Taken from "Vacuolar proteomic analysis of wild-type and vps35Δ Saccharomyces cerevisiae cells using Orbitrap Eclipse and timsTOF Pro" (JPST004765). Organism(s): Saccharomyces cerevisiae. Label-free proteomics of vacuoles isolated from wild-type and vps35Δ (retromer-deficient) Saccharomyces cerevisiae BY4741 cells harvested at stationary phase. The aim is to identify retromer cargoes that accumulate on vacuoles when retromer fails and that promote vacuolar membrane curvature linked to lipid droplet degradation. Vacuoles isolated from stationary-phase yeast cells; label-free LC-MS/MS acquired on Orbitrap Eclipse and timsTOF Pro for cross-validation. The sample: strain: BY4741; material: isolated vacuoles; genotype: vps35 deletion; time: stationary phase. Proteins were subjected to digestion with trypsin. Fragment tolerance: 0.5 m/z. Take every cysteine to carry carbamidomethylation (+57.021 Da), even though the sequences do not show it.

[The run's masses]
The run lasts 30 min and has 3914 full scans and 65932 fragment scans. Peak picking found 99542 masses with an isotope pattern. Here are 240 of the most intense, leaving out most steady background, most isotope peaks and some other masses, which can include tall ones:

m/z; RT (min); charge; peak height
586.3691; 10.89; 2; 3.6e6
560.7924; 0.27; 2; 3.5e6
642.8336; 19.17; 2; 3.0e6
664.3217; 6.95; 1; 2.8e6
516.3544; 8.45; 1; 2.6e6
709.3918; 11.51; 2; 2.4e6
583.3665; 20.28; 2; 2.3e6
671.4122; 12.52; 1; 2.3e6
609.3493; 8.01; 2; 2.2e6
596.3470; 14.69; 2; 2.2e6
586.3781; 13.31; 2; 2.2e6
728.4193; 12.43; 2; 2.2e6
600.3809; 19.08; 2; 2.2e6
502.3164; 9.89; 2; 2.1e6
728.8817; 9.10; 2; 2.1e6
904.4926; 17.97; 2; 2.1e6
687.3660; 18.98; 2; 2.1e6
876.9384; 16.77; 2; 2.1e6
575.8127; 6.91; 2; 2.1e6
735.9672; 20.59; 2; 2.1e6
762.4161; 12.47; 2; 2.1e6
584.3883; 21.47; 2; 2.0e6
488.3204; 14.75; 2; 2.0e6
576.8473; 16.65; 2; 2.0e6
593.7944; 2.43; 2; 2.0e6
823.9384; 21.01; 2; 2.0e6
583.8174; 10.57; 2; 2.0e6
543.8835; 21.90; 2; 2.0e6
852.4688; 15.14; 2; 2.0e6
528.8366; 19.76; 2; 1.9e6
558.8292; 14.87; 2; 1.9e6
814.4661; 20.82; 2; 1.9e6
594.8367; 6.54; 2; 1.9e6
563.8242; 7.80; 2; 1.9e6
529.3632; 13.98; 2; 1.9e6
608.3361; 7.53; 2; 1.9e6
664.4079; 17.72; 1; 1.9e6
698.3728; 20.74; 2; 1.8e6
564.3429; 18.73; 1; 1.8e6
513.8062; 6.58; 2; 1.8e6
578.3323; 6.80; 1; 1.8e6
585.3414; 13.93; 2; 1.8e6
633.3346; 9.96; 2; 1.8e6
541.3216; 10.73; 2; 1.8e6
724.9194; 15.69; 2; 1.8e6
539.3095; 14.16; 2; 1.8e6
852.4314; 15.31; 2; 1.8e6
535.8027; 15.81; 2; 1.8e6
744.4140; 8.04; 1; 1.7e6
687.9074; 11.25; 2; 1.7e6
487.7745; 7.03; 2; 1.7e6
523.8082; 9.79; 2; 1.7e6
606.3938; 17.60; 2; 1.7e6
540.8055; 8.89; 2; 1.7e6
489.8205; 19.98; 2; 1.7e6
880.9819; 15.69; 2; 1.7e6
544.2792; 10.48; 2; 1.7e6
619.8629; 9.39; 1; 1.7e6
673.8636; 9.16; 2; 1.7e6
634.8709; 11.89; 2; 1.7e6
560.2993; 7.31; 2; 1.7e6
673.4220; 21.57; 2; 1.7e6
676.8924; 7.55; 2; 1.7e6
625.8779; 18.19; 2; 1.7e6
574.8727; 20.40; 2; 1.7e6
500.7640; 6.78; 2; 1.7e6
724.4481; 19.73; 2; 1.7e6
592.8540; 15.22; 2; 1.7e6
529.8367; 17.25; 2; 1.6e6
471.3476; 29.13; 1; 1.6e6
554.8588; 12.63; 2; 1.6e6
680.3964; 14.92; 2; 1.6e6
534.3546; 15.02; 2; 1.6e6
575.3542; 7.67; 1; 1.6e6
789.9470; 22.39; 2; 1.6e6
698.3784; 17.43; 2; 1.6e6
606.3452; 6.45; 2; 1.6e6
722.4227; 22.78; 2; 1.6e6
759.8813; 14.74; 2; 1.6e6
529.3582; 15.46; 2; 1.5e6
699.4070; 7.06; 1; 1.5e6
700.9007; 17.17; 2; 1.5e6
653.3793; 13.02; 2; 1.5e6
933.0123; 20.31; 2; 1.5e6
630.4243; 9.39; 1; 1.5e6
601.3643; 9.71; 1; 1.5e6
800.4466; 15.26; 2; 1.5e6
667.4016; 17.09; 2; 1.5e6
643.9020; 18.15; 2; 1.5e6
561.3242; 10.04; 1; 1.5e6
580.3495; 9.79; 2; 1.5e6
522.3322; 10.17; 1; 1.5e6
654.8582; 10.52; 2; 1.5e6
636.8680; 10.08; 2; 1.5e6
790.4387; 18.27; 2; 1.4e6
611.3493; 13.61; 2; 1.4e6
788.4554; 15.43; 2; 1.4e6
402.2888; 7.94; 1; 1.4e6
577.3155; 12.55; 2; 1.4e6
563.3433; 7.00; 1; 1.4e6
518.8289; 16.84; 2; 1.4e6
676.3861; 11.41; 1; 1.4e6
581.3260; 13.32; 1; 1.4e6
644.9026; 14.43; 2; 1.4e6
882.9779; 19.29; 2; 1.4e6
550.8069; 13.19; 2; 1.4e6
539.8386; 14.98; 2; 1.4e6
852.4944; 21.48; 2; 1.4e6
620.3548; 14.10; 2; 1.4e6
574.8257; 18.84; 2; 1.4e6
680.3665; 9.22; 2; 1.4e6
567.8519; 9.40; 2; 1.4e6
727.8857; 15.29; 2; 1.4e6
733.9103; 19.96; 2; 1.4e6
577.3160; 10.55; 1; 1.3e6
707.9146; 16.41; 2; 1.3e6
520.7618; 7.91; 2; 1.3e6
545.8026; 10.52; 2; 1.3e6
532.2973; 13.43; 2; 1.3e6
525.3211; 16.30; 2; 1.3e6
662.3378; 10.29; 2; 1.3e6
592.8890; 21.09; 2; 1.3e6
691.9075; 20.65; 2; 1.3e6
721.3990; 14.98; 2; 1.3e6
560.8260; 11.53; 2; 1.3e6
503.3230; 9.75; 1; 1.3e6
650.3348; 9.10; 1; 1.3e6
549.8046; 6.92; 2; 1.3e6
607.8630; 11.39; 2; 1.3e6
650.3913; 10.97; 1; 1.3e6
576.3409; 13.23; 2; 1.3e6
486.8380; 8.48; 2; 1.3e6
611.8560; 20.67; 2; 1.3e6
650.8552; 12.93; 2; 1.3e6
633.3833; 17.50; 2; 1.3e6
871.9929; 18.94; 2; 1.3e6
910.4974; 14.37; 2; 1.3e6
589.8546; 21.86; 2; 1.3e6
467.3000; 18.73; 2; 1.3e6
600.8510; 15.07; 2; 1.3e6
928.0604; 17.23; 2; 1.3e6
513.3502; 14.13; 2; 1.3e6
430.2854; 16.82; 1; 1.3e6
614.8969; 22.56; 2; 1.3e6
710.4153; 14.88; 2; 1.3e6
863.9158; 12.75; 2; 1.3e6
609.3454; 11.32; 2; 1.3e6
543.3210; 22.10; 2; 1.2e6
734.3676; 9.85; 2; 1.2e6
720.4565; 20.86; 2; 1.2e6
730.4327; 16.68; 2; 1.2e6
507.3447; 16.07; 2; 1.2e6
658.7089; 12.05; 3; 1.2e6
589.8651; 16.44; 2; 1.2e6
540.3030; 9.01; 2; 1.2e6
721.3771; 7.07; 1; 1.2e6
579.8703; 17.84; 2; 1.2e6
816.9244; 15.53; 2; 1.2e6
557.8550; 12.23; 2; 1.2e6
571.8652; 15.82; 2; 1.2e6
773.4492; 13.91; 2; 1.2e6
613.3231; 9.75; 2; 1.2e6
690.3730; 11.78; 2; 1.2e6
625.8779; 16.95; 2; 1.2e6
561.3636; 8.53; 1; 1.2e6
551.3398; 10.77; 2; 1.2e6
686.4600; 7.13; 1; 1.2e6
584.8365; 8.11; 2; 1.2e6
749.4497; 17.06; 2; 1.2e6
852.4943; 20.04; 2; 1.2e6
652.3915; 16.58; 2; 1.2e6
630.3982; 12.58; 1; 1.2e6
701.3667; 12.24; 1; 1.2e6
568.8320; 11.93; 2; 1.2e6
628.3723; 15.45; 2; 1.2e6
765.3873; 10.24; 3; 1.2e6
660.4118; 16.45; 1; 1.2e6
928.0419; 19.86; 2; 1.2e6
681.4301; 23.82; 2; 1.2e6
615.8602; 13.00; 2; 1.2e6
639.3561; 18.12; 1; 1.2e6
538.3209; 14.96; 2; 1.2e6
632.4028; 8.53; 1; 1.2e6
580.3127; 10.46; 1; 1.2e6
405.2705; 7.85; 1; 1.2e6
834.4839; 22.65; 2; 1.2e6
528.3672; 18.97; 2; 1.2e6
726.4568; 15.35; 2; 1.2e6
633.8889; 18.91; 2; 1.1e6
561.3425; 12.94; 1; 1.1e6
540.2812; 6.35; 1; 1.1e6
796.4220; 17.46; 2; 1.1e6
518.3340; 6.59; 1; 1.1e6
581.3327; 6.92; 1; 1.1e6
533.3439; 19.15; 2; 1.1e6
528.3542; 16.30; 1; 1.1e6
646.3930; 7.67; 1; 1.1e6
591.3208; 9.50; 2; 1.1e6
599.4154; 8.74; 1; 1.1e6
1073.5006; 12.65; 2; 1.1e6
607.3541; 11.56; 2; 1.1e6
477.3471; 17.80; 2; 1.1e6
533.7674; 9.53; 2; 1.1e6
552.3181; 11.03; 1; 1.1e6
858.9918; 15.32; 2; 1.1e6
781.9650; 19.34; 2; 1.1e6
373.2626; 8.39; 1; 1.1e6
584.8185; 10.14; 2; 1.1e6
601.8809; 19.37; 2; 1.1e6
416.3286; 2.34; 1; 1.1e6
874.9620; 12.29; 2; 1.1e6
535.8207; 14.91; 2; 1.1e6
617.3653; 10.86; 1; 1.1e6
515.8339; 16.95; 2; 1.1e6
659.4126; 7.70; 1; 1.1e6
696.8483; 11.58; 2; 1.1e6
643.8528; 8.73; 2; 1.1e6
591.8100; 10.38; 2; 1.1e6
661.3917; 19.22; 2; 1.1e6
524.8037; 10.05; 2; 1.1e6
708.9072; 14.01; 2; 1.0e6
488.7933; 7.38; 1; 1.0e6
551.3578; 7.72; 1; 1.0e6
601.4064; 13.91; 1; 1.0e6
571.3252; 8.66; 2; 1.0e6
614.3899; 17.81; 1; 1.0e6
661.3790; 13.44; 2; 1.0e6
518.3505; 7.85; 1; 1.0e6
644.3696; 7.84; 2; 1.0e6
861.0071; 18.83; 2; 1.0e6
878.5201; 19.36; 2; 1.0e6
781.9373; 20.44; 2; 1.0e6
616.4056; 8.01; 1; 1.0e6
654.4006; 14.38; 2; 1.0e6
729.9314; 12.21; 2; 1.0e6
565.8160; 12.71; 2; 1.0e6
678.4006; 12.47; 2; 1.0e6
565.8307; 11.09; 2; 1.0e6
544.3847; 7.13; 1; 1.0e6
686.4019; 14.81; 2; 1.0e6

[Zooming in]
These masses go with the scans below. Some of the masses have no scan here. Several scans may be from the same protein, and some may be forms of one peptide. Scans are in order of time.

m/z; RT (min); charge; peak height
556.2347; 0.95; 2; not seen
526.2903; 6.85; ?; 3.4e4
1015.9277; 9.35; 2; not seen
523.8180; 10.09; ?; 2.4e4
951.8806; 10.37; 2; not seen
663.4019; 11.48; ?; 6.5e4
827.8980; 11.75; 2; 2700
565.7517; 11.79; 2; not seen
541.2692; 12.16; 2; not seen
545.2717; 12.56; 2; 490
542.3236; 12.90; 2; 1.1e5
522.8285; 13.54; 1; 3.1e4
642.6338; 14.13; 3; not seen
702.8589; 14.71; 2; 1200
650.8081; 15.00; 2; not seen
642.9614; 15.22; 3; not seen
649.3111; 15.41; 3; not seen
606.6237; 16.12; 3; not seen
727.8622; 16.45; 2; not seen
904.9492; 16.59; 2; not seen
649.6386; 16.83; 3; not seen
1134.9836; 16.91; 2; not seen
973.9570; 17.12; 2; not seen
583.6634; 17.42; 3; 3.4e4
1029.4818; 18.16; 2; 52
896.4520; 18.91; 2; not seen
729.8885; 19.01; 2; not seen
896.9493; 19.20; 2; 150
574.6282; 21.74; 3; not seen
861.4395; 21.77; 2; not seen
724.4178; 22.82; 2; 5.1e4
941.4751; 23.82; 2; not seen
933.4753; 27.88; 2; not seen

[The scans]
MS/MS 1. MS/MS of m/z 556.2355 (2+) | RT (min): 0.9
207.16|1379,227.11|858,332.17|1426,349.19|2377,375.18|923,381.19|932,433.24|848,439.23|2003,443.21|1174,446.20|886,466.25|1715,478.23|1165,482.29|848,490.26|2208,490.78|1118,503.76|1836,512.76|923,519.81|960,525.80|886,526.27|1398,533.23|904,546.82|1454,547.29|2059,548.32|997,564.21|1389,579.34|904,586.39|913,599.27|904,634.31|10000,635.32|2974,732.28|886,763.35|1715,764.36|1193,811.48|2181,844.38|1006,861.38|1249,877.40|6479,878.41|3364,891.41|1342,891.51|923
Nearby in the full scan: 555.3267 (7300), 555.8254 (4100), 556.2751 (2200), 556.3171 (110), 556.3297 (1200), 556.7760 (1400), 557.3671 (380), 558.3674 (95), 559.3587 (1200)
Putative IDs:
1. SFNESGNDNK | confident
From: UDP-galactose transporter homolog 1 (HUT1, Q12520)
Fragment matches:
207.16: a2
332.17: b3-NH3
349.19: b3
439.23: y8++
478.23: b4
490.26: y4
512.76: y9++
634.31: y6
635.32: y6 M+1
763.35: y7
877.40: y8
878.41: y8 M+1

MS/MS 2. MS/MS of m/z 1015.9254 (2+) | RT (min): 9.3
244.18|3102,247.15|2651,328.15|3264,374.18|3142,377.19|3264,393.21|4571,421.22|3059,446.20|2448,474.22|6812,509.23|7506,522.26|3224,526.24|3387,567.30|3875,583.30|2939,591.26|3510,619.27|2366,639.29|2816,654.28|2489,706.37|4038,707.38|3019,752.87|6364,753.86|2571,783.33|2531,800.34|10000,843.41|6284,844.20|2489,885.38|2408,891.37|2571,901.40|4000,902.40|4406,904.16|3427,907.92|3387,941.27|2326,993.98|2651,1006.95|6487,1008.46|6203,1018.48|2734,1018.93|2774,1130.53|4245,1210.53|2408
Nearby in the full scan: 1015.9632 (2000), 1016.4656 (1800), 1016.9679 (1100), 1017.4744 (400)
Putative IDs:
1. DTEYQYTPPDDNSDDKK | probable
From: Putative uncharacterized protein YHR045W (YHR045W, P38775)
Fragment matches:
328.15: b3-H2O
509.23: b4
619.27: b5-H2O
706.37: y6
783.33: b6-NH3
800.34: b6
843.41: y14++
901.40: b7
907.92: y15++
1006.95: prec-H2O++
1130.53: y10
1210.53: b10

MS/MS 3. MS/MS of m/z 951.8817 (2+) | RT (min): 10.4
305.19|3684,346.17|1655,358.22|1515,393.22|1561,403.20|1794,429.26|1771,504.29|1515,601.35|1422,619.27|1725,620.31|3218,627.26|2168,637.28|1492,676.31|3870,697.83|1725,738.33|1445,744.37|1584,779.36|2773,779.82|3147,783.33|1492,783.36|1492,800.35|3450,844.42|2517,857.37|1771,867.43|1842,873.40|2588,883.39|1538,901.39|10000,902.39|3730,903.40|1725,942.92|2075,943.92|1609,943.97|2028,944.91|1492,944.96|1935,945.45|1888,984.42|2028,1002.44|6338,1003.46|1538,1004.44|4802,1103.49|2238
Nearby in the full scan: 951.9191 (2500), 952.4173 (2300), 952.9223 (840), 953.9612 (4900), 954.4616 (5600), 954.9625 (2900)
Compared with scan 2, the neutral mass is about 128.09 Da lighter. Shared peaks include that scan's b6 and b7. Moved by the same mass, divided by the ion's charge: scan 2's y10 to 1002.44 (y9 here), y14++ to 779.82 (y13++ here).
Putative IDs:
1. DTEYQYTPPDDNSDDK | probable
From: Putative uncharacterized protein YHR045W (YHR045W, P38775)
Fragment matches:
346.17: b3
619.27: b5-H2O
620.31: b5-NH3
637.28: b5
676.31: y6-NH3
697.83: y12++
779.82: y13++
783.33: b6-NH3
800.35: b6
873.40: a7
883.39: b7-H2O
901.39: b7
902.39: b7 M+1
942.92: prec-H2O++
984.42: y9-H2O
1002.44: y9
1003.46: y9 M+1
1103.49: y10

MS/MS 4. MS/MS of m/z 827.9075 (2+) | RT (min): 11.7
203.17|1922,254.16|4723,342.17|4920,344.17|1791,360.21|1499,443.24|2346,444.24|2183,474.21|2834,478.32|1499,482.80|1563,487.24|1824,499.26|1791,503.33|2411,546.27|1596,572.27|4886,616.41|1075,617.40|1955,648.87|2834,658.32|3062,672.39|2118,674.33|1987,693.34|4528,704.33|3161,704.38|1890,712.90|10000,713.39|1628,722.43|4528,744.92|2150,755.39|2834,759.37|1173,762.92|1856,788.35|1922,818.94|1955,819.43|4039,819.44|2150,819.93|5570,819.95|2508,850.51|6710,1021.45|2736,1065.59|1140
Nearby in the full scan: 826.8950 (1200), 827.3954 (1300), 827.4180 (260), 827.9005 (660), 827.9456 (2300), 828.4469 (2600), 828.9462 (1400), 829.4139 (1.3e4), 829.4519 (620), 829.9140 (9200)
Putative IDs:
1. MVETETNPHLNIEK | confident
From: Putative uncharacterized protein YHR045W (YHR045W, P38775)
Fragment matches:
203.17: a2
342.17: b3-H2O
360.21: b3
443.24: b4-H2O
482.80: y8++
503.33: y4
572.27: b5-H2O
616.41: y5
712.90: y12++
788.35: b7-NH3
818.94: prec-H2O++
850.51: y7
1021.45: b9-H2O
1065.59: y9

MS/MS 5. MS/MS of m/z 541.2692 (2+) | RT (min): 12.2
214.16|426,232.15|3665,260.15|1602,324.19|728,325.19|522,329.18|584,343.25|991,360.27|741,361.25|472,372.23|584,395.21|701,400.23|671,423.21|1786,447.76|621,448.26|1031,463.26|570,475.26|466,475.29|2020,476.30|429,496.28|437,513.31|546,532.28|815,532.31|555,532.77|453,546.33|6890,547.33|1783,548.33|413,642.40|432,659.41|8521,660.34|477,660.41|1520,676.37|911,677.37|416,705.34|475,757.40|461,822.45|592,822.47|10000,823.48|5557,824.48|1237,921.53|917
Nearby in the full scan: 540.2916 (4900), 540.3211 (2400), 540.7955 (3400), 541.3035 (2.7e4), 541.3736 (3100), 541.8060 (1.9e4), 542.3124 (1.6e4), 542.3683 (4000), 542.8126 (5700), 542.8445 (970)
Putative IDs:
1. CVYLADNVK | confident
From: Putative uncharacterized protein YHR045W (YHR045W, P38775)
Fragment matches:
232.15: a2
260.15: b2
343.25: y3-NH3
360.27: y3
395.21: a3
423.21: b3
475.29: y4
476.30: y4 M+1
532.28: prec-H2O++
546.33: y5
547.33: y5 M+1
642.40: y6-NH3
659.41: y6
660.34: y6 M+1
705.34: b6-NH3
822.47: y7
823.48: y7 M+1
921.53: y8

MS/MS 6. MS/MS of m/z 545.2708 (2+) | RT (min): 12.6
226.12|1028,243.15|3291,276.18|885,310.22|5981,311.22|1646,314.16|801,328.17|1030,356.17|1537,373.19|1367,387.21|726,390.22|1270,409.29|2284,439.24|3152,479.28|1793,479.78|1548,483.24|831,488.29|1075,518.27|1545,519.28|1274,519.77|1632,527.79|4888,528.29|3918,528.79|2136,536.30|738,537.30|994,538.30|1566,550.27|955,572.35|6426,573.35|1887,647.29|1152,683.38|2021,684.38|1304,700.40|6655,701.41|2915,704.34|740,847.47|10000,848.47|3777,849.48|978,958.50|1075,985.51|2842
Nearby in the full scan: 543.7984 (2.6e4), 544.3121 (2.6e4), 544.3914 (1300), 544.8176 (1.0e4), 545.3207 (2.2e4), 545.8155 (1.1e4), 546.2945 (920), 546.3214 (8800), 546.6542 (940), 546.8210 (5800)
Putative IDs:
1. NQFQYVYK | confident
From: Protein SNQ2 (SNQ2, P32568)
Fragment matches:
226.12: b2-NH3
243.15: b2
310.22: y2
373.19: b3-NH3
390.22: b3
409.29: y3
488.29: y7++
518.27: b4
536.30: prec-H2O++
572.35: y4
573.35: y4 M+1
683.38: y5-NH3
700.40: y5
701.41: y5 M+1
847.47: y6
848.47: y6 M+1
958.50: y7-NH3

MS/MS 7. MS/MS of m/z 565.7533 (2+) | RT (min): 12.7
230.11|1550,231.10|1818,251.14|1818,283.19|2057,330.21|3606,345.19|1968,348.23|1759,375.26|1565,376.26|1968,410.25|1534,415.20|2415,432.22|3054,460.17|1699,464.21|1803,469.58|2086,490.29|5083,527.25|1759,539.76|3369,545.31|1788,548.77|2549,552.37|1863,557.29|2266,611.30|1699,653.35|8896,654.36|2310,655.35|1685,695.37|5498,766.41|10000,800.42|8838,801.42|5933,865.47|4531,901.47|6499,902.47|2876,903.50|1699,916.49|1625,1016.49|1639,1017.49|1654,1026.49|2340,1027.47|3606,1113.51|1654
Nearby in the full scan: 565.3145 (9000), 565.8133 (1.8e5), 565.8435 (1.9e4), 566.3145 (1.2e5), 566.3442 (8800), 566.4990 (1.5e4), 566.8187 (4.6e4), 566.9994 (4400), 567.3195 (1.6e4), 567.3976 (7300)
Putative IDs:
1. NDTFYDEVK | confident
From: [PSI+] induction protein 2 (PIN2, Q12057)
Fragment matches:
230.11: b2
375.26: y3
460.17: b4-H2O
490.29: y4
653.35: y5
654.36: y5 M+1
800.42: y6
801.42: y6 M+1
901.47: y7
902.47: y7 M+1
1016.49: y8

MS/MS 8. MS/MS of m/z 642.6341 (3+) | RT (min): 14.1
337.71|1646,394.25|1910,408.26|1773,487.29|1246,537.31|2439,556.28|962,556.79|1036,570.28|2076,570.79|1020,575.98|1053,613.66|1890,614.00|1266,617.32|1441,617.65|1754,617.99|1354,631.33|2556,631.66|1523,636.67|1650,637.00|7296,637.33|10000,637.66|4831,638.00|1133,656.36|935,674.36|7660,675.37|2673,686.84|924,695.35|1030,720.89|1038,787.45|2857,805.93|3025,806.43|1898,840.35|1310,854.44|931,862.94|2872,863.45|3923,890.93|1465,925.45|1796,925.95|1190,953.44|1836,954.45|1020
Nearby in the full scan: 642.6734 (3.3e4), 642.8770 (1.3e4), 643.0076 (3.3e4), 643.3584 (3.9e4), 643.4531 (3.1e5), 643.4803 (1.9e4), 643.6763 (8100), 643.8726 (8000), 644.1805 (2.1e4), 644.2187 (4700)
Putative IDs:
1. SNNGNHESLWIHEFNK | confident
From: Ribonuclease T2-like (RNY1, Q02933)
Fragment matches:
337.71: y5++
394.25: y6++
408.26: y3
487.29: b5 or y7++
537.31: y4
570.28: b10++
575.98: y14+++
614.00: y15+++
617.99: b11-H2O++
637.00: prec-H2O+++
656.36: y5-H2O
674.36: y5
675.37: y5 M+1
695.35: b12++
787.45: y6
805.93: y13++
840.35: b8
862.94: y14++
953.44: b9
954.45: b9 M+1

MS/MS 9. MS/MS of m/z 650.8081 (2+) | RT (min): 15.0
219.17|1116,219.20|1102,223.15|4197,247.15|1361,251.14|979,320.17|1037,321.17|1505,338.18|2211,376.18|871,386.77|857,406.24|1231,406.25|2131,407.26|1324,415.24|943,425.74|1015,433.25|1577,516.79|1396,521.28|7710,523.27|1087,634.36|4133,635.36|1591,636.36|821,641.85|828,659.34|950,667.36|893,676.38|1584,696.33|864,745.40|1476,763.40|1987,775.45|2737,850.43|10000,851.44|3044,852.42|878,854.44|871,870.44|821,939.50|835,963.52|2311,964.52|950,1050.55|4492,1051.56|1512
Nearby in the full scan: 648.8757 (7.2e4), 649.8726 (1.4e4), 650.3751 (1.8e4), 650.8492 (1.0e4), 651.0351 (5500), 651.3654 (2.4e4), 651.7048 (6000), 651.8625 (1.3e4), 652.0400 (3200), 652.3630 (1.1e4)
Putative IDs:
1. SYSLSELN[+0.9840]GMAK | probable
From: Putative uncharacterized protein YHR045W (YHR045W, P38775)
Fragment matches:
223.15: a2
251.14: b2
320.17: b3-H2O
338.18: b3
406.25: y4
425.74: y8++
433.25: b4-H2O
521.28: y5
634.36: y6
635.36: y6 M+1
641.85: prec-H2O++
667.36: b6
745.40: y7-H2O
763.40: y7
850.43: y8
851.44: y8 M+1
963.52: y9
964.52: y9 M+1
1050.55: y10
1051.56: y10 M+1

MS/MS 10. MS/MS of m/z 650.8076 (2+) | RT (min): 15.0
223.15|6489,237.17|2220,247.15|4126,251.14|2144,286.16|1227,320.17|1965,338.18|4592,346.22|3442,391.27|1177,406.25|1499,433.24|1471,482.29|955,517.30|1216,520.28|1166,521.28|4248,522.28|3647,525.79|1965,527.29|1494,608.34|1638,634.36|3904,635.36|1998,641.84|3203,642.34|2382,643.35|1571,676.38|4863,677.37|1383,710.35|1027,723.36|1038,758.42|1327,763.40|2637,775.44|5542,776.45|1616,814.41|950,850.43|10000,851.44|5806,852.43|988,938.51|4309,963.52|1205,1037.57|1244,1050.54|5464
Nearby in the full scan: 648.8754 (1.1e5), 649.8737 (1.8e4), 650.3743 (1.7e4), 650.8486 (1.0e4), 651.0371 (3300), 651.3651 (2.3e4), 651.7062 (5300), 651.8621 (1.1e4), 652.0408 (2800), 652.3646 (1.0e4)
The same precursor as scan 9 and at about the same time. Recurring here: that scan's b3, y4, y5, y6, y7, y8, y9 and y10.
Putative IDs:
1. SYSLSELN[+0.9840]GMAK | confident
From: Putative uncharacterized protein YHR045W (YHR045W, P38775)
Fragment matches:
223.15: a2
251.14: b2
320.17: b3-H2O
338.18: b3
406.25: y4
433.24: b4-H2O
482.29: y9++
520.28: b5-H2O
521.28: y5
525.79: y10++
634.36: y6
635.36: y6 M+1
641.84: prec-H2O++
763.40: y7
850.43: y8
851.44: y8 M+1
963.52: y9
1050.54: y10

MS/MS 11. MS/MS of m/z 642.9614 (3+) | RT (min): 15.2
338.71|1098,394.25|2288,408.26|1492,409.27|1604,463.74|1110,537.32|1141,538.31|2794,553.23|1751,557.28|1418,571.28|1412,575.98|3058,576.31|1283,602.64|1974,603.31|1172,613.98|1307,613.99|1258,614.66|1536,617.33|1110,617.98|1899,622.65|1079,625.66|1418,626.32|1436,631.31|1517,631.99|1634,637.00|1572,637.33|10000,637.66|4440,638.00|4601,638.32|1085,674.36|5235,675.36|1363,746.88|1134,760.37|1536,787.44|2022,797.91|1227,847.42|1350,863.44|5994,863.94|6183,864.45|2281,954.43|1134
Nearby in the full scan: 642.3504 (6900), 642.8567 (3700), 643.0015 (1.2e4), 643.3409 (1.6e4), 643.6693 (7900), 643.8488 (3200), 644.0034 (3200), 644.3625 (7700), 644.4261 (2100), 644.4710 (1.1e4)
Against scan 8, the neutral mass is about 0.98 Da heavier. Shared peaks include scan 8's y3, y4, y5, y6, y6++, y14++ and y14+++.
Putative IDs:
1. SNN[+0.9840]GNHESLWIHEFNK | likely
2. SNNGN[+0.9840]HESLWIHEFNK | unlikely
Too few site-determining ions to place the modification firmly.
From: Ribonuclease T2-like (RNY1, Q02933), if the peptide is right
Fragment matches (first sequence):
394.25: y6++
408.26: y3
537.32: y4
575.98: y14+++
637.33: prec-H2O+++
674.36: y5
675.36: y5 M+1
760.37: b13++
787.44: y6
863.44: y14++
954.43: b9

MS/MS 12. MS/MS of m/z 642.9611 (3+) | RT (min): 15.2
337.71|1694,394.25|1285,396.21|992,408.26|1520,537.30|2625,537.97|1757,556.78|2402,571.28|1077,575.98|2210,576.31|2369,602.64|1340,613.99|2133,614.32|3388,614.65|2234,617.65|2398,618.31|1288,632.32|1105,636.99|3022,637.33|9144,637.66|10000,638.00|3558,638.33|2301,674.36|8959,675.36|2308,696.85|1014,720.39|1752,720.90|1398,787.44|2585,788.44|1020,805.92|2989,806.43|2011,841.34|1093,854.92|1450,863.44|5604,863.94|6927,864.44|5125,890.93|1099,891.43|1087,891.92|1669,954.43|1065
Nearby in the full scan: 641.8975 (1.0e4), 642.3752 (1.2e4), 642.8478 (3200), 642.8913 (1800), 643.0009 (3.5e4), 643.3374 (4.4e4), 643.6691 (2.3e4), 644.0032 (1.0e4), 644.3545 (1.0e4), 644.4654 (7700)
Compared with scan 8, the neutral mass is about 0.98 Da heavier. Recurring here: scan 8's y5, y5++, y6, y6++, y13++, y14++, y14+++ and y15+++.
Putative IDs:
1. SNN[+0.9840]GNHESLWIHEFNK | likely
2. SNNGN[+0.9840]HESLWIHEFNK | unlikely
Too few site-determining ions to place the modification firmly.
From: Ribonuclease T2-like (RNY1, Q02933)
Fragment matches (first sequence):
337.71: y5++
394.25: y6++
408.26: y3
537.30: y4
537.97: y13+++
576.31: y14+++
614.32: y15+++
618.31: b11-H2O++
637.33: prec-H2O+++
674.36: y5
675.36: y5 M+1
720.39: y11++
787.44: y6
788.44: y6 M+1
805.92: y13++
841.34: b8
863.44: y14++
890.93: b15++
954.43: b9

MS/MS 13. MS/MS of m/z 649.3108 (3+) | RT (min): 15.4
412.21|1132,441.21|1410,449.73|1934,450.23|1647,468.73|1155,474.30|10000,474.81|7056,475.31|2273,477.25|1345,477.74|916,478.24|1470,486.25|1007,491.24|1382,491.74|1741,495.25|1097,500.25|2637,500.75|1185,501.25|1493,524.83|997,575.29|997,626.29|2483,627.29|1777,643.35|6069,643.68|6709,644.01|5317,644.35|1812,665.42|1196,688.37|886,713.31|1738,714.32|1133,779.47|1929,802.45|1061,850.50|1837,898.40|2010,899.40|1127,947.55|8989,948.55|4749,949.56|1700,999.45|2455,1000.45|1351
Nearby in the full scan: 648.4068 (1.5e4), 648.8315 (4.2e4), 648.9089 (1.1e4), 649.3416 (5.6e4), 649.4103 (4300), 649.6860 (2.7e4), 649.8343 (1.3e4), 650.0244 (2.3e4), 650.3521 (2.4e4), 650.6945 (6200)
Putative IDs:
1. NGHWMSQGTPANYELIK | confident
From: Ribonuclease T2-like (RNY1, Q02933)
Fragment matches:
449.73: b8++
474.30: y8++
477.25: b4-H2O
478.24: b4-NH3
491.24: b9-H2O++
495.25: b4
500.25: b9++
524.83: y9++
575.29: b11-H2O++
626.29: b5
643.68: prec-H2O+++
665.42: y5
713.31: b6
779.47: y6
850.50: y7
898.40: b8
899.40: b8 M+1
947.55: y8
948.55: y8 M+1
999.45: b9
1000.45: b9 M+1

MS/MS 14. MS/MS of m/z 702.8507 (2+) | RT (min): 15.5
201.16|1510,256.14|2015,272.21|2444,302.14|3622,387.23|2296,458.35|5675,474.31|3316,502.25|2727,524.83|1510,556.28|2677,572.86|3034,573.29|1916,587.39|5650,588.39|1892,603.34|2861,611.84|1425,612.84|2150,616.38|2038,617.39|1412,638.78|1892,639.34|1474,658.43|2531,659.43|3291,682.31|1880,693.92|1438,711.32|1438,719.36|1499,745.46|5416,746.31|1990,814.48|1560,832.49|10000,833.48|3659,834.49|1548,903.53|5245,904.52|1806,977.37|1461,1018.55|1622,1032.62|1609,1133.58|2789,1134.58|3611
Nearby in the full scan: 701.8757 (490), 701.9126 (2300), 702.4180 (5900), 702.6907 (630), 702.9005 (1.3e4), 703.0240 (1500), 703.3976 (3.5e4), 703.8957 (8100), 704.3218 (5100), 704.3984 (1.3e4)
Putative IDs:
1. SIADDASSAELLGR | confident
From: DNA-directed RNA polymerase III subunit RPC4 (RPC53, P25441)
Fragment matches:
201.16: b2
272.21: b3
387.23: b4
458.35: y4
502.25: b5
556.28: b6-NH3
573.29: b6
587.39: y5
588.39: y5 M+1
658.43: y6
659.43: y13++
693.92: prec-H2O++
719.36: a8
745.46: y7
746.31: y7 M+1
814.48: y8-H2O
832.49: y8
833.48: y8 M+1
903.53: y9
904.52: y9 M+1
1018.55: y10
1133.58: y11

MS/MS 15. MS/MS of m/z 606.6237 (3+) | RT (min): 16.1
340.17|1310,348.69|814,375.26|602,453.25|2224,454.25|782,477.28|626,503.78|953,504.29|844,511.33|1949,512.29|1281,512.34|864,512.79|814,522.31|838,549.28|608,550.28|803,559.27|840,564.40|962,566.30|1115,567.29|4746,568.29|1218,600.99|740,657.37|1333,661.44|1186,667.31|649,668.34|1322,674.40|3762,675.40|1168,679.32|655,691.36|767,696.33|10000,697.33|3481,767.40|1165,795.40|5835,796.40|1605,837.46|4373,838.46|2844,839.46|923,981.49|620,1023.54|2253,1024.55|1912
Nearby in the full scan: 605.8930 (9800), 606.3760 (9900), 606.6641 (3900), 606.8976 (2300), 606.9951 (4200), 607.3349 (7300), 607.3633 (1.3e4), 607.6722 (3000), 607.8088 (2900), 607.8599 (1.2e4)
Putative IDs:
1. HN[+0.9840]SLNEVWYYNHLK | probable
From: Ribonuclease T2-like (RNY1, Q02933)
Fragment matches:
340.17: b3
348.69: b6++
375.26: y8+++
453.25: b4
454.25: b4 M+1
511.33: y4
549.28: b5-H2O
550.28: b5-NH3
567.29: b5
568.29: b5 M+1
600.99: prec-H2O+++
657.37: y5-NH3
668.34: a6
674.40: y5
675.40: y5 M+1
679.32: b6-NH3
696.33: b6
697.33: b6 M+1
795.40: b7
796.40: b7 M+1
837.46: y6
838.46: y6 M+1
981.49: b8
1023.54: y7

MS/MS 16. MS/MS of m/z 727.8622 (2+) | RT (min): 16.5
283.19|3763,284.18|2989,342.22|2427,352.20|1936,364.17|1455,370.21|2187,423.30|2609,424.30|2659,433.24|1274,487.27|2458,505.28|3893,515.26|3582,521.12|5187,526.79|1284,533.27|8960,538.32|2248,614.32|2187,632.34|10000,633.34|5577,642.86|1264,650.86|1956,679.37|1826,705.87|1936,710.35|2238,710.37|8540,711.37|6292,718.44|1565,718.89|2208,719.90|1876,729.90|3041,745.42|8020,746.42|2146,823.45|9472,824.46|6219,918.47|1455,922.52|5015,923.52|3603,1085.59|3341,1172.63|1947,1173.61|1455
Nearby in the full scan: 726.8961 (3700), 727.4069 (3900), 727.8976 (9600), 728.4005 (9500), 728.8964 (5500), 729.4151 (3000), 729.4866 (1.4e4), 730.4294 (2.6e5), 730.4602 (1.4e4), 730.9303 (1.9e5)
Putative IDs:
1. PGQSYVLGDDYLK | confident
From: Protein SNQ2 (SNQ2, P32568)
Fragment matches:
283.19: b3
342.22: a4
352.20: b4-H2O
370.21: b4
423.30: y3
505.28: a5
515.26: b5-H2O
533.27: b5
538.32: y4
614.32: b6-H2O
632.34: b6
650.86: y11++
679.37: y12++
710.37: y6
718.89: prec-H2O++
745.42: b7
746.42: b7 M+1
823.45: y7
824.46: y7 M+1
922.52: y8
923.52: y8 M+1
1085.59: y9
1172.63: y10
1173.61: y10 M+1

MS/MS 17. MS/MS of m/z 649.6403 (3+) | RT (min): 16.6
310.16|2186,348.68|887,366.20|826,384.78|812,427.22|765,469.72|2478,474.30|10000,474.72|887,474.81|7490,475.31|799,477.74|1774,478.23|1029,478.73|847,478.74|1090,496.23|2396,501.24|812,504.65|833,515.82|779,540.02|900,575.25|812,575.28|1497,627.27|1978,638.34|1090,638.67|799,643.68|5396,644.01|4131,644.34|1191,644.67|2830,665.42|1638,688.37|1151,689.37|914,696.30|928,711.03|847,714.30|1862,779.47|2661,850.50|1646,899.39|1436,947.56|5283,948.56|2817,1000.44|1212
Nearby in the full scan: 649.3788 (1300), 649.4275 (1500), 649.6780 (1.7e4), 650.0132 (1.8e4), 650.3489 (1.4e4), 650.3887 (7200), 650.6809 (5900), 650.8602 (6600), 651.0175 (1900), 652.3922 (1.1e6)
Compared with scan 13, this peptide measures about 0.99 Da heavier. Recurring here: scan 13's y5, y6, y7, y8 and y8++.
Putative IDs:
1. N[+0.9840]GHWMSQGTPANYELIK | probable
From: Ribonuclease T2-like (RNY1, Q02933)
Fragment matches:
310.16: b3
474.30: y8++
478.23: b4-H2O
496.23: b4
515.82: y9-H2O++
627.27: b5
643.68: prec-H2O+++
665.42: y5
696.30: b6-H2O
714.30: b6
779.47: y6
850.50: y7
899.39: b8
947.56: y8
948.56: y8 M+1
1000.44: b9

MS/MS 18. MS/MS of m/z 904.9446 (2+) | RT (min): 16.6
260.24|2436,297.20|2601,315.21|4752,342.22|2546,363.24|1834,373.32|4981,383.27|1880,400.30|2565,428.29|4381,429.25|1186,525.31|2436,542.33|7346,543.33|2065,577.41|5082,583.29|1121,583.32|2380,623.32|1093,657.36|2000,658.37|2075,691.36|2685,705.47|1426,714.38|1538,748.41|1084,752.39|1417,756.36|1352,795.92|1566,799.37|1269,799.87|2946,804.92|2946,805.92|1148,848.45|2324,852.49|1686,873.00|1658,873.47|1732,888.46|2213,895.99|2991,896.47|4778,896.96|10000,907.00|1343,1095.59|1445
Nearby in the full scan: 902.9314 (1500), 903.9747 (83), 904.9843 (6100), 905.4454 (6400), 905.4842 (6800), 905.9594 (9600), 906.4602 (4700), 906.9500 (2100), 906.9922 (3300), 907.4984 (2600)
Putative IDs:
1. LSNINN[+0.9840]GDQM[+15.9949]QGFLIK | likely
2. LSNIN[+0.9840]NGDQM[+15.9949]QGFLIK | unlikely
3. LSN[+0.9840]INNGDQM[+15.9949]QGFLIK | unlikely
Too few site-determining ions to place the modification firmly.
From: Ribonuclease T2-like (RNY1, Q02933)
Fragment matches (first sequence):
260.24: y2
297.20: b3-H2O
315.21: b3
373.32: y3
400.30: a4
428.29: b4
429.25: b4 M+1
525.31: b5-NH3
542.33: b5
543.33: b5 M+1
577.41: y5
657.36: b6
691.36: y12++
705.47: y6
714.38: b7
804.92: y14++
848.45: y15++
852.49: y7
895.99: prec-H2O++
1095.59: y9

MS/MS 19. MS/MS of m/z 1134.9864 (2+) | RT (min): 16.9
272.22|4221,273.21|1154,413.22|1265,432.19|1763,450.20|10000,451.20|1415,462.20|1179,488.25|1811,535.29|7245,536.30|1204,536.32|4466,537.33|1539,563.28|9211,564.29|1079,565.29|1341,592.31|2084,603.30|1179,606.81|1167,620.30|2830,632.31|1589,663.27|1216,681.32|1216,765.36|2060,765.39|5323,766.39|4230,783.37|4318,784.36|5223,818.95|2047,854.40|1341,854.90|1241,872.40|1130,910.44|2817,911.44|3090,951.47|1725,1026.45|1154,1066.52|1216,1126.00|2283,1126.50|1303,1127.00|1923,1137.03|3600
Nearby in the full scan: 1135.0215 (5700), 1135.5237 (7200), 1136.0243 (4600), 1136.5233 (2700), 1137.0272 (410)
Putative IDs:
1. GGDGYIGYSGNYNWGGDTYPR | probable
From: Ribonuclease T2-like (RNY1, Q02933)
Fragment matches:
272.22: y2
432.19: b5-H2O
450.20: b5
451.20: b5 M+1
535.29: a6
536.32: y4
537.33: y4 M+1
563.28: b6
564.29: b6 M+1
592.31: a7
603.30: b7-NH3
620.30: b7
765.39: y7
783.37: b8
910.44: y16++
951.47: y8
1126.00: prec-H2O++

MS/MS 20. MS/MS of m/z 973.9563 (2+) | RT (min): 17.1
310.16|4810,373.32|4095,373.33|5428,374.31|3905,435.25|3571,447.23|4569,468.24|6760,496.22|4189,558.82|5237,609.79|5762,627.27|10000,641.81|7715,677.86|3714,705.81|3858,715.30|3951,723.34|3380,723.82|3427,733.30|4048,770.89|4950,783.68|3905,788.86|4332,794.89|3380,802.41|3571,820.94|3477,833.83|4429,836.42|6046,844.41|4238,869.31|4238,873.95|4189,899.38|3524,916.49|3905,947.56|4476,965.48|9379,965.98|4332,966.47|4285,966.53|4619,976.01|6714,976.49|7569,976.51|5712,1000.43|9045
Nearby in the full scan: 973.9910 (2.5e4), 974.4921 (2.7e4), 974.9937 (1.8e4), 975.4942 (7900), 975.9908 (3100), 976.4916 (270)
The same neutral mass as scan 17, in a different charge state. Shared peaks include that scan's b3, b4, b5, b8, b9 and y8.
Putative IDs:
1. N[+0.9840]GHWMSQGTPANYELIK | confident
From: Ribonuclease T2-like (RNY1, Q02933)
Fragment matches:
310.16: b3
373.33: y3
496.22: b4
627.27: b5
899.38: b8
916.49: y16++
947.56: y8
1000.43: b9

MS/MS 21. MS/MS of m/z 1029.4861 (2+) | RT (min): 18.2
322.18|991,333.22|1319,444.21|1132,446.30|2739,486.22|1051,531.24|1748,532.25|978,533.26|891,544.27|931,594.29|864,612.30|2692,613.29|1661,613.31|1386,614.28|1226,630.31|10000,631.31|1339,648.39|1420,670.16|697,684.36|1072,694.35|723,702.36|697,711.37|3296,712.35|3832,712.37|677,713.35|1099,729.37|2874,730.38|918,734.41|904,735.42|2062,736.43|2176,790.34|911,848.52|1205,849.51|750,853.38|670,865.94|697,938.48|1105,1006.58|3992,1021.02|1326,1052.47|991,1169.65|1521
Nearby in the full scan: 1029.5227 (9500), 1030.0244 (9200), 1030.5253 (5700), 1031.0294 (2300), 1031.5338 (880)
Putative IDs:
1. SVDDNVVCYGTLSTTLEGK | confident
From: Putative uncharacterized protein YHR045W (YHR045W, P38775)
Fragment matches:
333.22: y3
446.30: y4
531.24: b5
612.30: b6-H2O
630.31: b6
631.31: b6 M+1
648.39: y6
711.37: b7-H2O
712.35: b7-NH3
729.37: b7
730.38: b7 M+1
735.42: y7
848.52: y8
849.51: y8 M+1
1006.58: y10
1052.47: b9
1169.65: y11

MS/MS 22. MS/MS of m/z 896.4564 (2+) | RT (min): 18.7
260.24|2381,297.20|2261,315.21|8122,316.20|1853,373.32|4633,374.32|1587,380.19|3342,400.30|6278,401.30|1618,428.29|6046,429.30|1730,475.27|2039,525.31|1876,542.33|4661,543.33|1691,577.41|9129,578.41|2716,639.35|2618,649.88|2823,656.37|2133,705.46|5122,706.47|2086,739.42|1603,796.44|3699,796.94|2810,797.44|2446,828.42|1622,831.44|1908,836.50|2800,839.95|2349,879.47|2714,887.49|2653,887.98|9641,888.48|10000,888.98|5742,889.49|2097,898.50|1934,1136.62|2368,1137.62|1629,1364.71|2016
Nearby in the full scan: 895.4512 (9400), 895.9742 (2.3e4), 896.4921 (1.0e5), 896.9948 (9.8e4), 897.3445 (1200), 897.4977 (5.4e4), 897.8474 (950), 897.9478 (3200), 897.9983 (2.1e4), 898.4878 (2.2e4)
Putative IDs:
1. LSNINNGDQMQGFLIK | confident
From: Ribonuclease T2-like (RNY1, Q02933)
Fragment matches:
260.24: y2
297.20: b3-H2O
315.21: b3
373.32: y3
374.32: y3 M+1
400.30: a4
428.29: b4
429.30: b4 M+1
525.31: b5-NH3
542.33: b5
543.33: b5 M+1
577.41: y5
578.41: y5 M+1
639.35: b6-NH3
656.37: b6
705.46: y6
706.47: y6 M+1
739.42: y13++
796.44: y14++
828.42: b8
836.50: y7
839.95: y15++
887.49: prec-H2O++
1136.62: y10
1137.62: y10 M+1
1364.71: y12

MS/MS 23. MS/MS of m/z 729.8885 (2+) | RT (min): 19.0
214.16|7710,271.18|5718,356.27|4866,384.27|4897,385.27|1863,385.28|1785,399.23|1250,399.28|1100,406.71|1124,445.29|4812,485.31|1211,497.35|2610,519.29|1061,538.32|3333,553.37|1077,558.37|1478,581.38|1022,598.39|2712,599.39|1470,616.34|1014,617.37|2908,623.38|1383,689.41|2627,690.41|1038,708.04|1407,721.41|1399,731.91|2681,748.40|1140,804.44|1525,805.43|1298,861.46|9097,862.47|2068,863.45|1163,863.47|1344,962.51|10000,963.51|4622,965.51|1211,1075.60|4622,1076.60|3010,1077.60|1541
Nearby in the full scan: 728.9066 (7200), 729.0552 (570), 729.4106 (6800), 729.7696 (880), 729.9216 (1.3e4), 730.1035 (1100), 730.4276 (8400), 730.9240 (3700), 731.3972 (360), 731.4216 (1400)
Putative IDs:
1. NVGIITGDMLVNGR | confident
From: Protein SNQ2 (SNQ2, P32568)
Fragment matches:
214.16: b2
271.18: b3
356.27: a4
384.27: b4
445.29: y4
497.35: b5
538.32: y10++
558.37: y5
581.38: b6-NH3
598.39: b6
623.38: y12++
689.41: y6
690.41: y6 M+1
804.44: y7
861.46: y8
862.47: y8 M+1
962.51: y9
963.51: y9 M+1
1075.60: y10
1076.60: y10 M+1

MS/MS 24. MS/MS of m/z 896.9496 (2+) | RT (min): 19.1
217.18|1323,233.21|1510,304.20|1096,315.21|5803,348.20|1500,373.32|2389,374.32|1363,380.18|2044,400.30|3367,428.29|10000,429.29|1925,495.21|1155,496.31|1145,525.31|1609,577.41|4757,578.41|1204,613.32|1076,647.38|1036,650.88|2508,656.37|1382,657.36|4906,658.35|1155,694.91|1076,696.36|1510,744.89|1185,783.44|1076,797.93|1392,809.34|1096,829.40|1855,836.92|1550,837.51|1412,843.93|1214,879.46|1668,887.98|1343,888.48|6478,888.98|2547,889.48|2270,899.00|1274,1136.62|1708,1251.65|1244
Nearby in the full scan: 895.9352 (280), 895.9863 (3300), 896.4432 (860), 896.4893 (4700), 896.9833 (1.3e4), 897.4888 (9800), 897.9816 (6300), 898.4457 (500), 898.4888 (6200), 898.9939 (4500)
Compared with scan 22, this peptide measures about 0.99 Da heavier. Shared peaks include scan 22's b3, b4, y3, y5 and y10.
Putative IDs:
1. LSNINN[+0.9840]GDQMQGFLIK | probable
From: Ribonuclease T2-like (RNY1, Q02933)
Fragment matches:
315.21: b3
373.32: y3
400.30: a4
428.29: b4
429.29: b4 M+1
525.31: b5-NH3
577.41: y5
578.41: y5 M+1
657.36: b6
658.35: b6 M+1
696.36: b7-H2O
829.40: b8
887.98: prec-H2O++
1136.62: y10
1251.65: y11

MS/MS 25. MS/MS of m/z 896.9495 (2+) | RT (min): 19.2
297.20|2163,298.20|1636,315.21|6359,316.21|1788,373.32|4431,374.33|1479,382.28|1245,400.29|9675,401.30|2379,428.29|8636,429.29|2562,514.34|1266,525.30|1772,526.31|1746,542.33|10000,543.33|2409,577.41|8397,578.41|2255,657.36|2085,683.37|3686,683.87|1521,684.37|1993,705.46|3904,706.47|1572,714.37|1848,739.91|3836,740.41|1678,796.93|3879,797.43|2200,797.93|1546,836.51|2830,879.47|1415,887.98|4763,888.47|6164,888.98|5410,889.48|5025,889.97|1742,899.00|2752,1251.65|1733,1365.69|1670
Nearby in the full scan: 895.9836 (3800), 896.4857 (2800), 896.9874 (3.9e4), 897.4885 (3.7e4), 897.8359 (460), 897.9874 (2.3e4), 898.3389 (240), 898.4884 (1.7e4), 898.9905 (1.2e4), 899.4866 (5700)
The same precursor as scan 24 and at about the same time. Recurring here: scan 24's b3, b4, b6, y3, y5 and y11.
Putative IDs:
1. LSNINN[+0.9840]GDQMQGFLIK | probable
From: Ribonuclease T2-like (RNY1, Q02933)
Fragment matches:
297.20: b3-H2O
315.21: b3
373.32: y3
374.33: y3 M+1
400.29: a4
428.29: b4
429.29: b4 M+1
514.34: a5
525.30: b5-NH3
542.33: b5
543.33: b5 M+1
577.41: y5
578.41: y5 M+1
657.36: b6
683.37: y12++
705.46: y6
706.47: y6 M+1
714.37: b7
739.91: y13++
796.93: y14++
836.51: y7
887.98: prec-H2O++
1251.65: y11
1365.69: y12

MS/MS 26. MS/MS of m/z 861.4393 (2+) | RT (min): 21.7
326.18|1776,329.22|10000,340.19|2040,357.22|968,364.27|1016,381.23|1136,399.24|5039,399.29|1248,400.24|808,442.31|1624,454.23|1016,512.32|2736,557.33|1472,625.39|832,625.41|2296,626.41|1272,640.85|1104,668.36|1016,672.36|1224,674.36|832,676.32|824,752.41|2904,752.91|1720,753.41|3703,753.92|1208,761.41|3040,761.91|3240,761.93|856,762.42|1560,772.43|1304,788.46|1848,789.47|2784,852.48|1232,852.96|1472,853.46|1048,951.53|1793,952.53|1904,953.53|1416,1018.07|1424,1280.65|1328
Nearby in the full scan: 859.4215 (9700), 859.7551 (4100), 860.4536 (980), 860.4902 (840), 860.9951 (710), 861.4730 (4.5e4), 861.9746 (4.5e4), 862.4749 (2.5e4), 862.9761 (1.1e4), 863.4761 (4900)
Putative IDs:
1. SLQIDDVYYLLHDK | confident
From: Ribonuclease T2-like (RNY1, Q02933)
Fragment matches:
329.22: b3
381.23: y3-H2O
399.24: y3
442.31: b4
512.32: y4
557.33: b5
625.41: y5
640.85: y10++
672.36: b6
753.41: b7-H2O
761.41: y12++
788.46: y6
852.48: prec-H2O++
951.53: y7
1280.65: y10

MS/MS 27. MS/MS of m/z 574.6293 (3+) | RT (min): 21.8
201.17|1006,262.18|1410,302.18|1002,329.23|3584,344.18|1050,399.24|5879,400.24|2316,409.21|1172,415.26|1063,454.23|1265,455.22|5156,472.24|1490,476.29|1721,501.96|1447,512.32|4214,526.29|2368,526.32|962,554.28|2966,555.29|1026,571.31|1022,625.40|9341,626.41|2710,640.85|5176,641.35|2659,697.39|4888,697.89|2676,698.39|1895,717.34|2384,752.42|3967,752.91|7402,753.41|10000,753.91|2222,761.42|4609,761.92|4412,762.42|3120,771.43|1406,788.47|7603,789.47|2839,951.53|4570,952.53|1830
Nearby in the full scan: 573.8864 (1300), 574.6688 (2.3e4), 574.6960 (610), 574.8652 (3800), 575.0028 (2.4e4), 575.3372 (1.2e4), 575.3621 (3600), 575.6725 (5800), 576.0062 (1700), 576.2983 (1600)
Same neutral mass as scan 26, at another charge and at about the same time. Recurring here: scan 26's b3, y3, y4, y5, y6, y7, y10++ and y12++.
Putative IDs:
1. SLQIDDVYYLLHDK | confident
From: Ribonuclease T2-like (RNY1, Q02933)
Fragment matches:
201.17: b2
262.18: y2
329.23: b3
399.24: y3
476.29: y7++
512.32: y4
625.40: y5
626.41: y5 M+1
640.85: y10++
697.39: y11++
761.42: y12++
771.43: b7
788.47: y6
789.47: y6 M+1
951.53: y7
952.53: y7 M+1

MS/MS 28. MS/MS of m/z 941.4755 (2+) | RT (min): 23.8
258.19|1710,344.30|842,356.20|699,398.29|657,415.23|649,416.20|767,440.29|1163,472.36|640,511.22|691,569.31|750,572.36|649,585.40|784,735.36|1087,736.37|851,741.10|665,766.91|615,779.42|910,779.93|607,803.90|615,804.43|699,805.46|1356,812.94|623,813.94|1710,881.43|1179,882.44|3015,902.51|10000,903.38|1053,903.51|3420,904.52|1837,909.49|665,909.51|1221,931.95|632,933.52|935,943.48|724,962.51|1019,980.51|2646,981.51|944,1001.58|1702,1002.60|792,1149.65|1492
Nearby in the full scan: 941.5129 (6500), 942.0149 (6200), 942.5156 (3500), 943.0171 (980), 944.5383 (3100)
Putative IDs:
1. GSLLSEM[+15.9949]FVPMDSLAIR | probable
From: Ribonuclease T2-like (RNY1, Q02933)
Fragment matches:
258.19: b3
440.29: b5-H2O
472.36: y4
569.31: b6-H2O
803.90: y14-H2O++
805.46: y7
812.94: y14++
881.43: b8
902.51: y8
903.38: y8 M+1
962.51: b9-H2O
980.51: b9
981.51: b9 M+1
1001.58: y9
1002.60: y9 M+1

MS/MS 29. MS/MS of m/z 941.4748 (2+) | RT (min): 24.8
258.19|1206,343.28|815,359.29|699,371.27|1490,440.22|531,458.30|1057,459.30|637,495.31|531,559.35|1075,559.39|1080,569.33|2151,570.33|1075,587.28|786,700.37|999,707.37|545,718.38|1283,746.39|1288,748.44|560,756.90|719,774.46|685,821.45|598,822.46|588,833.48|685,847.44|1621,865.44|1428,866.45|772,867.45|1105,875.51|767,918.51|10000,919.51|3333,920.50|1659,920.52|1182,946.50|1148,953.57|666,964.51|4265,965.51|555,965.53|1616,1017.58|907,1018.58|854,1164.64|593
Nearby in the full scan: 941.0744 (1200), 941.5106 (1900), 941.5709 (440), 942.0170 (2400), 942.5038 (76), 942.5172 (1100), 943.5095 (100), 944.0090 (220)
Putative IDs:
1. GSLLSEMFVPM[+15.9949]DSLAIR | confident
From: Ribonuclease T2-like (RNY1, Q02933)
Fragment matches:
258.19: b3
343.28: a4
359.29: y3
371.27: b4
440.22: b5-H2O
458.30: b5
559.39: y5
569.33: b6-H2O
570.33: b6-H2O M+1
587.28: b6
700.37: b7-H2O
718.38: b7
821.45: y7
847.44: b8-H2O
865.44: b8
866.45: b8 M+1
918.51: y8
919.51: y8 M+1
946.50: b9-H2O
964.51: b9
965.51: b9 M+1
1017.58: y9
1164.64: y10

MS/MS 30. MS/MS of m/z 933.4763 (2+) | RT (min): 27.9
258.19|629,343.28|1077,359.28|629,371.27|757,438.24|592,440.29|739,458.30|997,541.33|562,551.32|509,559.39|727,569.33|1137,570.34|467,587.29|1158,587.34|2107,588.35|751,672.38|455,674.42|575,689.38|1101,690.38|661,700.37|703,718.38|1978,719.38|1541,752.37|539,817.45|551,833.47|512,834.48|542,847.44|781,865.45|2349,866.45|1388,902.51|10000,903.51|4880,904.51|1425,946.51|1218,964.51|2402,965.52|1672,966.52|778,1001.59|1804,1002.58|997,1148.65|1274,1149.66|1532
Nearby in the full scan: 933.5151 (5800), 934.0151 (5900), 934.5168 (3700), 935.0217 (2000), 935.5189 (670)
Compared with scan 29, this peptide measures about 16.00 Da lighter. Recurring here: that scan's b3, b4, b5, b6, b7, b8, b9 and y3. Shifted by that mass: scan 29's y8 to 902.51, y9 to 1001.59, y10 to 1148.65.
Putative IDs:
1. GSLLSEMFVPMDSLAIR | confident
From: Ribonuclease T2-like (RNY1, Q02933)
Fragment matches:
258.19: b3
343.28: a4
359.28: y3
371.27: b4
440.29: b5-H2O
458.30: b5
541.33: y5-H2O
569.33: b6-H2O
587.34: b6
588.35: b6 M+1
674.42: y6
700.37: b7-H2O
718.38: b7
847.44: b8-H2O
865.45: b8
866.45: b8 M+1
902.51: y8
903.51: y8 M+1
946.51: b9-H2O
964.51: b9
965.52: b9 M+1
1001.59: y9
1002.58: y9 M+1
1148.65: y10

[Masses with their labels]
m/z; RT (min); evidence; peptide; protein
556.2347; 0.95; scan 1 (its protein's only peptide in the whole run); SFNESGNDNK; HUT1 (rests on one peptide)
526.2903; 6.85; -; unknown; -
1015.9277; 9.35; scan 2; DTEYQYTPPDDNSDDKK; YHR045W
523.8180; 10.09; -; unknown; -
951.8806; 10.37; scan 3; DTEYQYTPPDDNSDDK; YHR045W
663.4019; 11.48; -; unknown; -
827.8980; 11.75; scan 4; MVETETNPHLNIEK; YHR045W
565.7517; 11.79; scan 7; NDTFYDEVK; PIN2
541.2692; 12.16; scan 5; CVYLADNVK; YHR045W
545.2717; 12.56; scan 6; NQFQYVYK; SNQ2
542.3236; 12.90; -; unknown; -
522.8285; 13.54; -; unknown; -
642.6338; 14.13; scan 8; SNNGNHESLWIHEFNK; RNY1
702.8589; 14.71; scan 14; SIADDASSAELLGR; RPC53
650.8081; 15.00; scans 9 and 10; SYSLSELN[+0.9840]GMAK; YHR045W
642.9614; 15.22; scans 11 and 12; SNN[+0.9840]GNHESLWIHEFNK (site uncertain); RNY1
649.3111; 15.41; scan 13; NGHWMSQGTPANYELIK; RNY1
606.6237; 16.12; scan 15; HN[+0.9840]SLNEVWYYNHLK; RNY1
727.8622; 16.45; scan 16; PGQSYVLGDDYLK; SNQ2
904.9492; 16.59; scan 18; LSNINN[+0.9840]GDQM[+15.9949]QGFLIK (site uncertain); RNY1
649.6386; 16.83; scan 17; N[+0.9840]GHWMSQGTPANYELIK; RNY1
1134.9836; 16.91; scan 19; GGDGYIGYSGNYNWGGDTYPR; RNY1
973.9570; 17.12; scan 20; N[+0.9840]GHWMSQGTPANYELIK; RNY1
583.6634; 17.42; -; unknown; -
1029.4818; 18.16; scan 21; SVDDNVVCYGTLSTTLEGK; YHR045W
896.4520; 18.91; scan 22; LSNINNGDQMQGFLIK; RNY1
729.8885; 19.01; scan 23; NVGIITGDMLVNGR; SNQ2
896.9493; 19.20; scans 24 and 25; LSNINN[+0.9840]GDQMQGFLIK; RNY1
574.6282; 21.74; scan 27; SLQIDDVYYLLHDK; RNY1
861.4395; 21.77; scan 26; SLQIDDVYYLLHDK; RNY1
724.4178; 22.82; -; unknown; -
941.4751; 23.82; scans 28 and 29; GSLLSEMFVPM[+15.9949]DSLAIR; RNY1
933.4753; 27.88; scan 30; GSLLSEMFVPMDSLAIR; RNY1

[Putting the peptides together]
- Scans 2, 3, 4, 5, 9, 10 and 21: 6 peptides of Putative uncharacterized protein YHR045W (YHR045W, P38775). These scans cover residues 111-122, 234-250, 394-402 and 470-502 of its 560 residues.
- Scans 6, 16 and 23: 3 peptides of Protein SNQ2 (SNQ2, P32568). These scans cover residues 745-765 and 906-919 of its 1501 residues.
- Scans 8, 12, 13, 15, 17, 18, 19, 20, 22, 24, 25, 26, 27, 28, 29 and 30: 7 peptides of Ribonuclease T2-like (RNY1, Q02933). These scans cover residues 105-118, 144-159, 244-274, 309-341 and 386-406 of its 434 residues. Scan 11 may belong here too.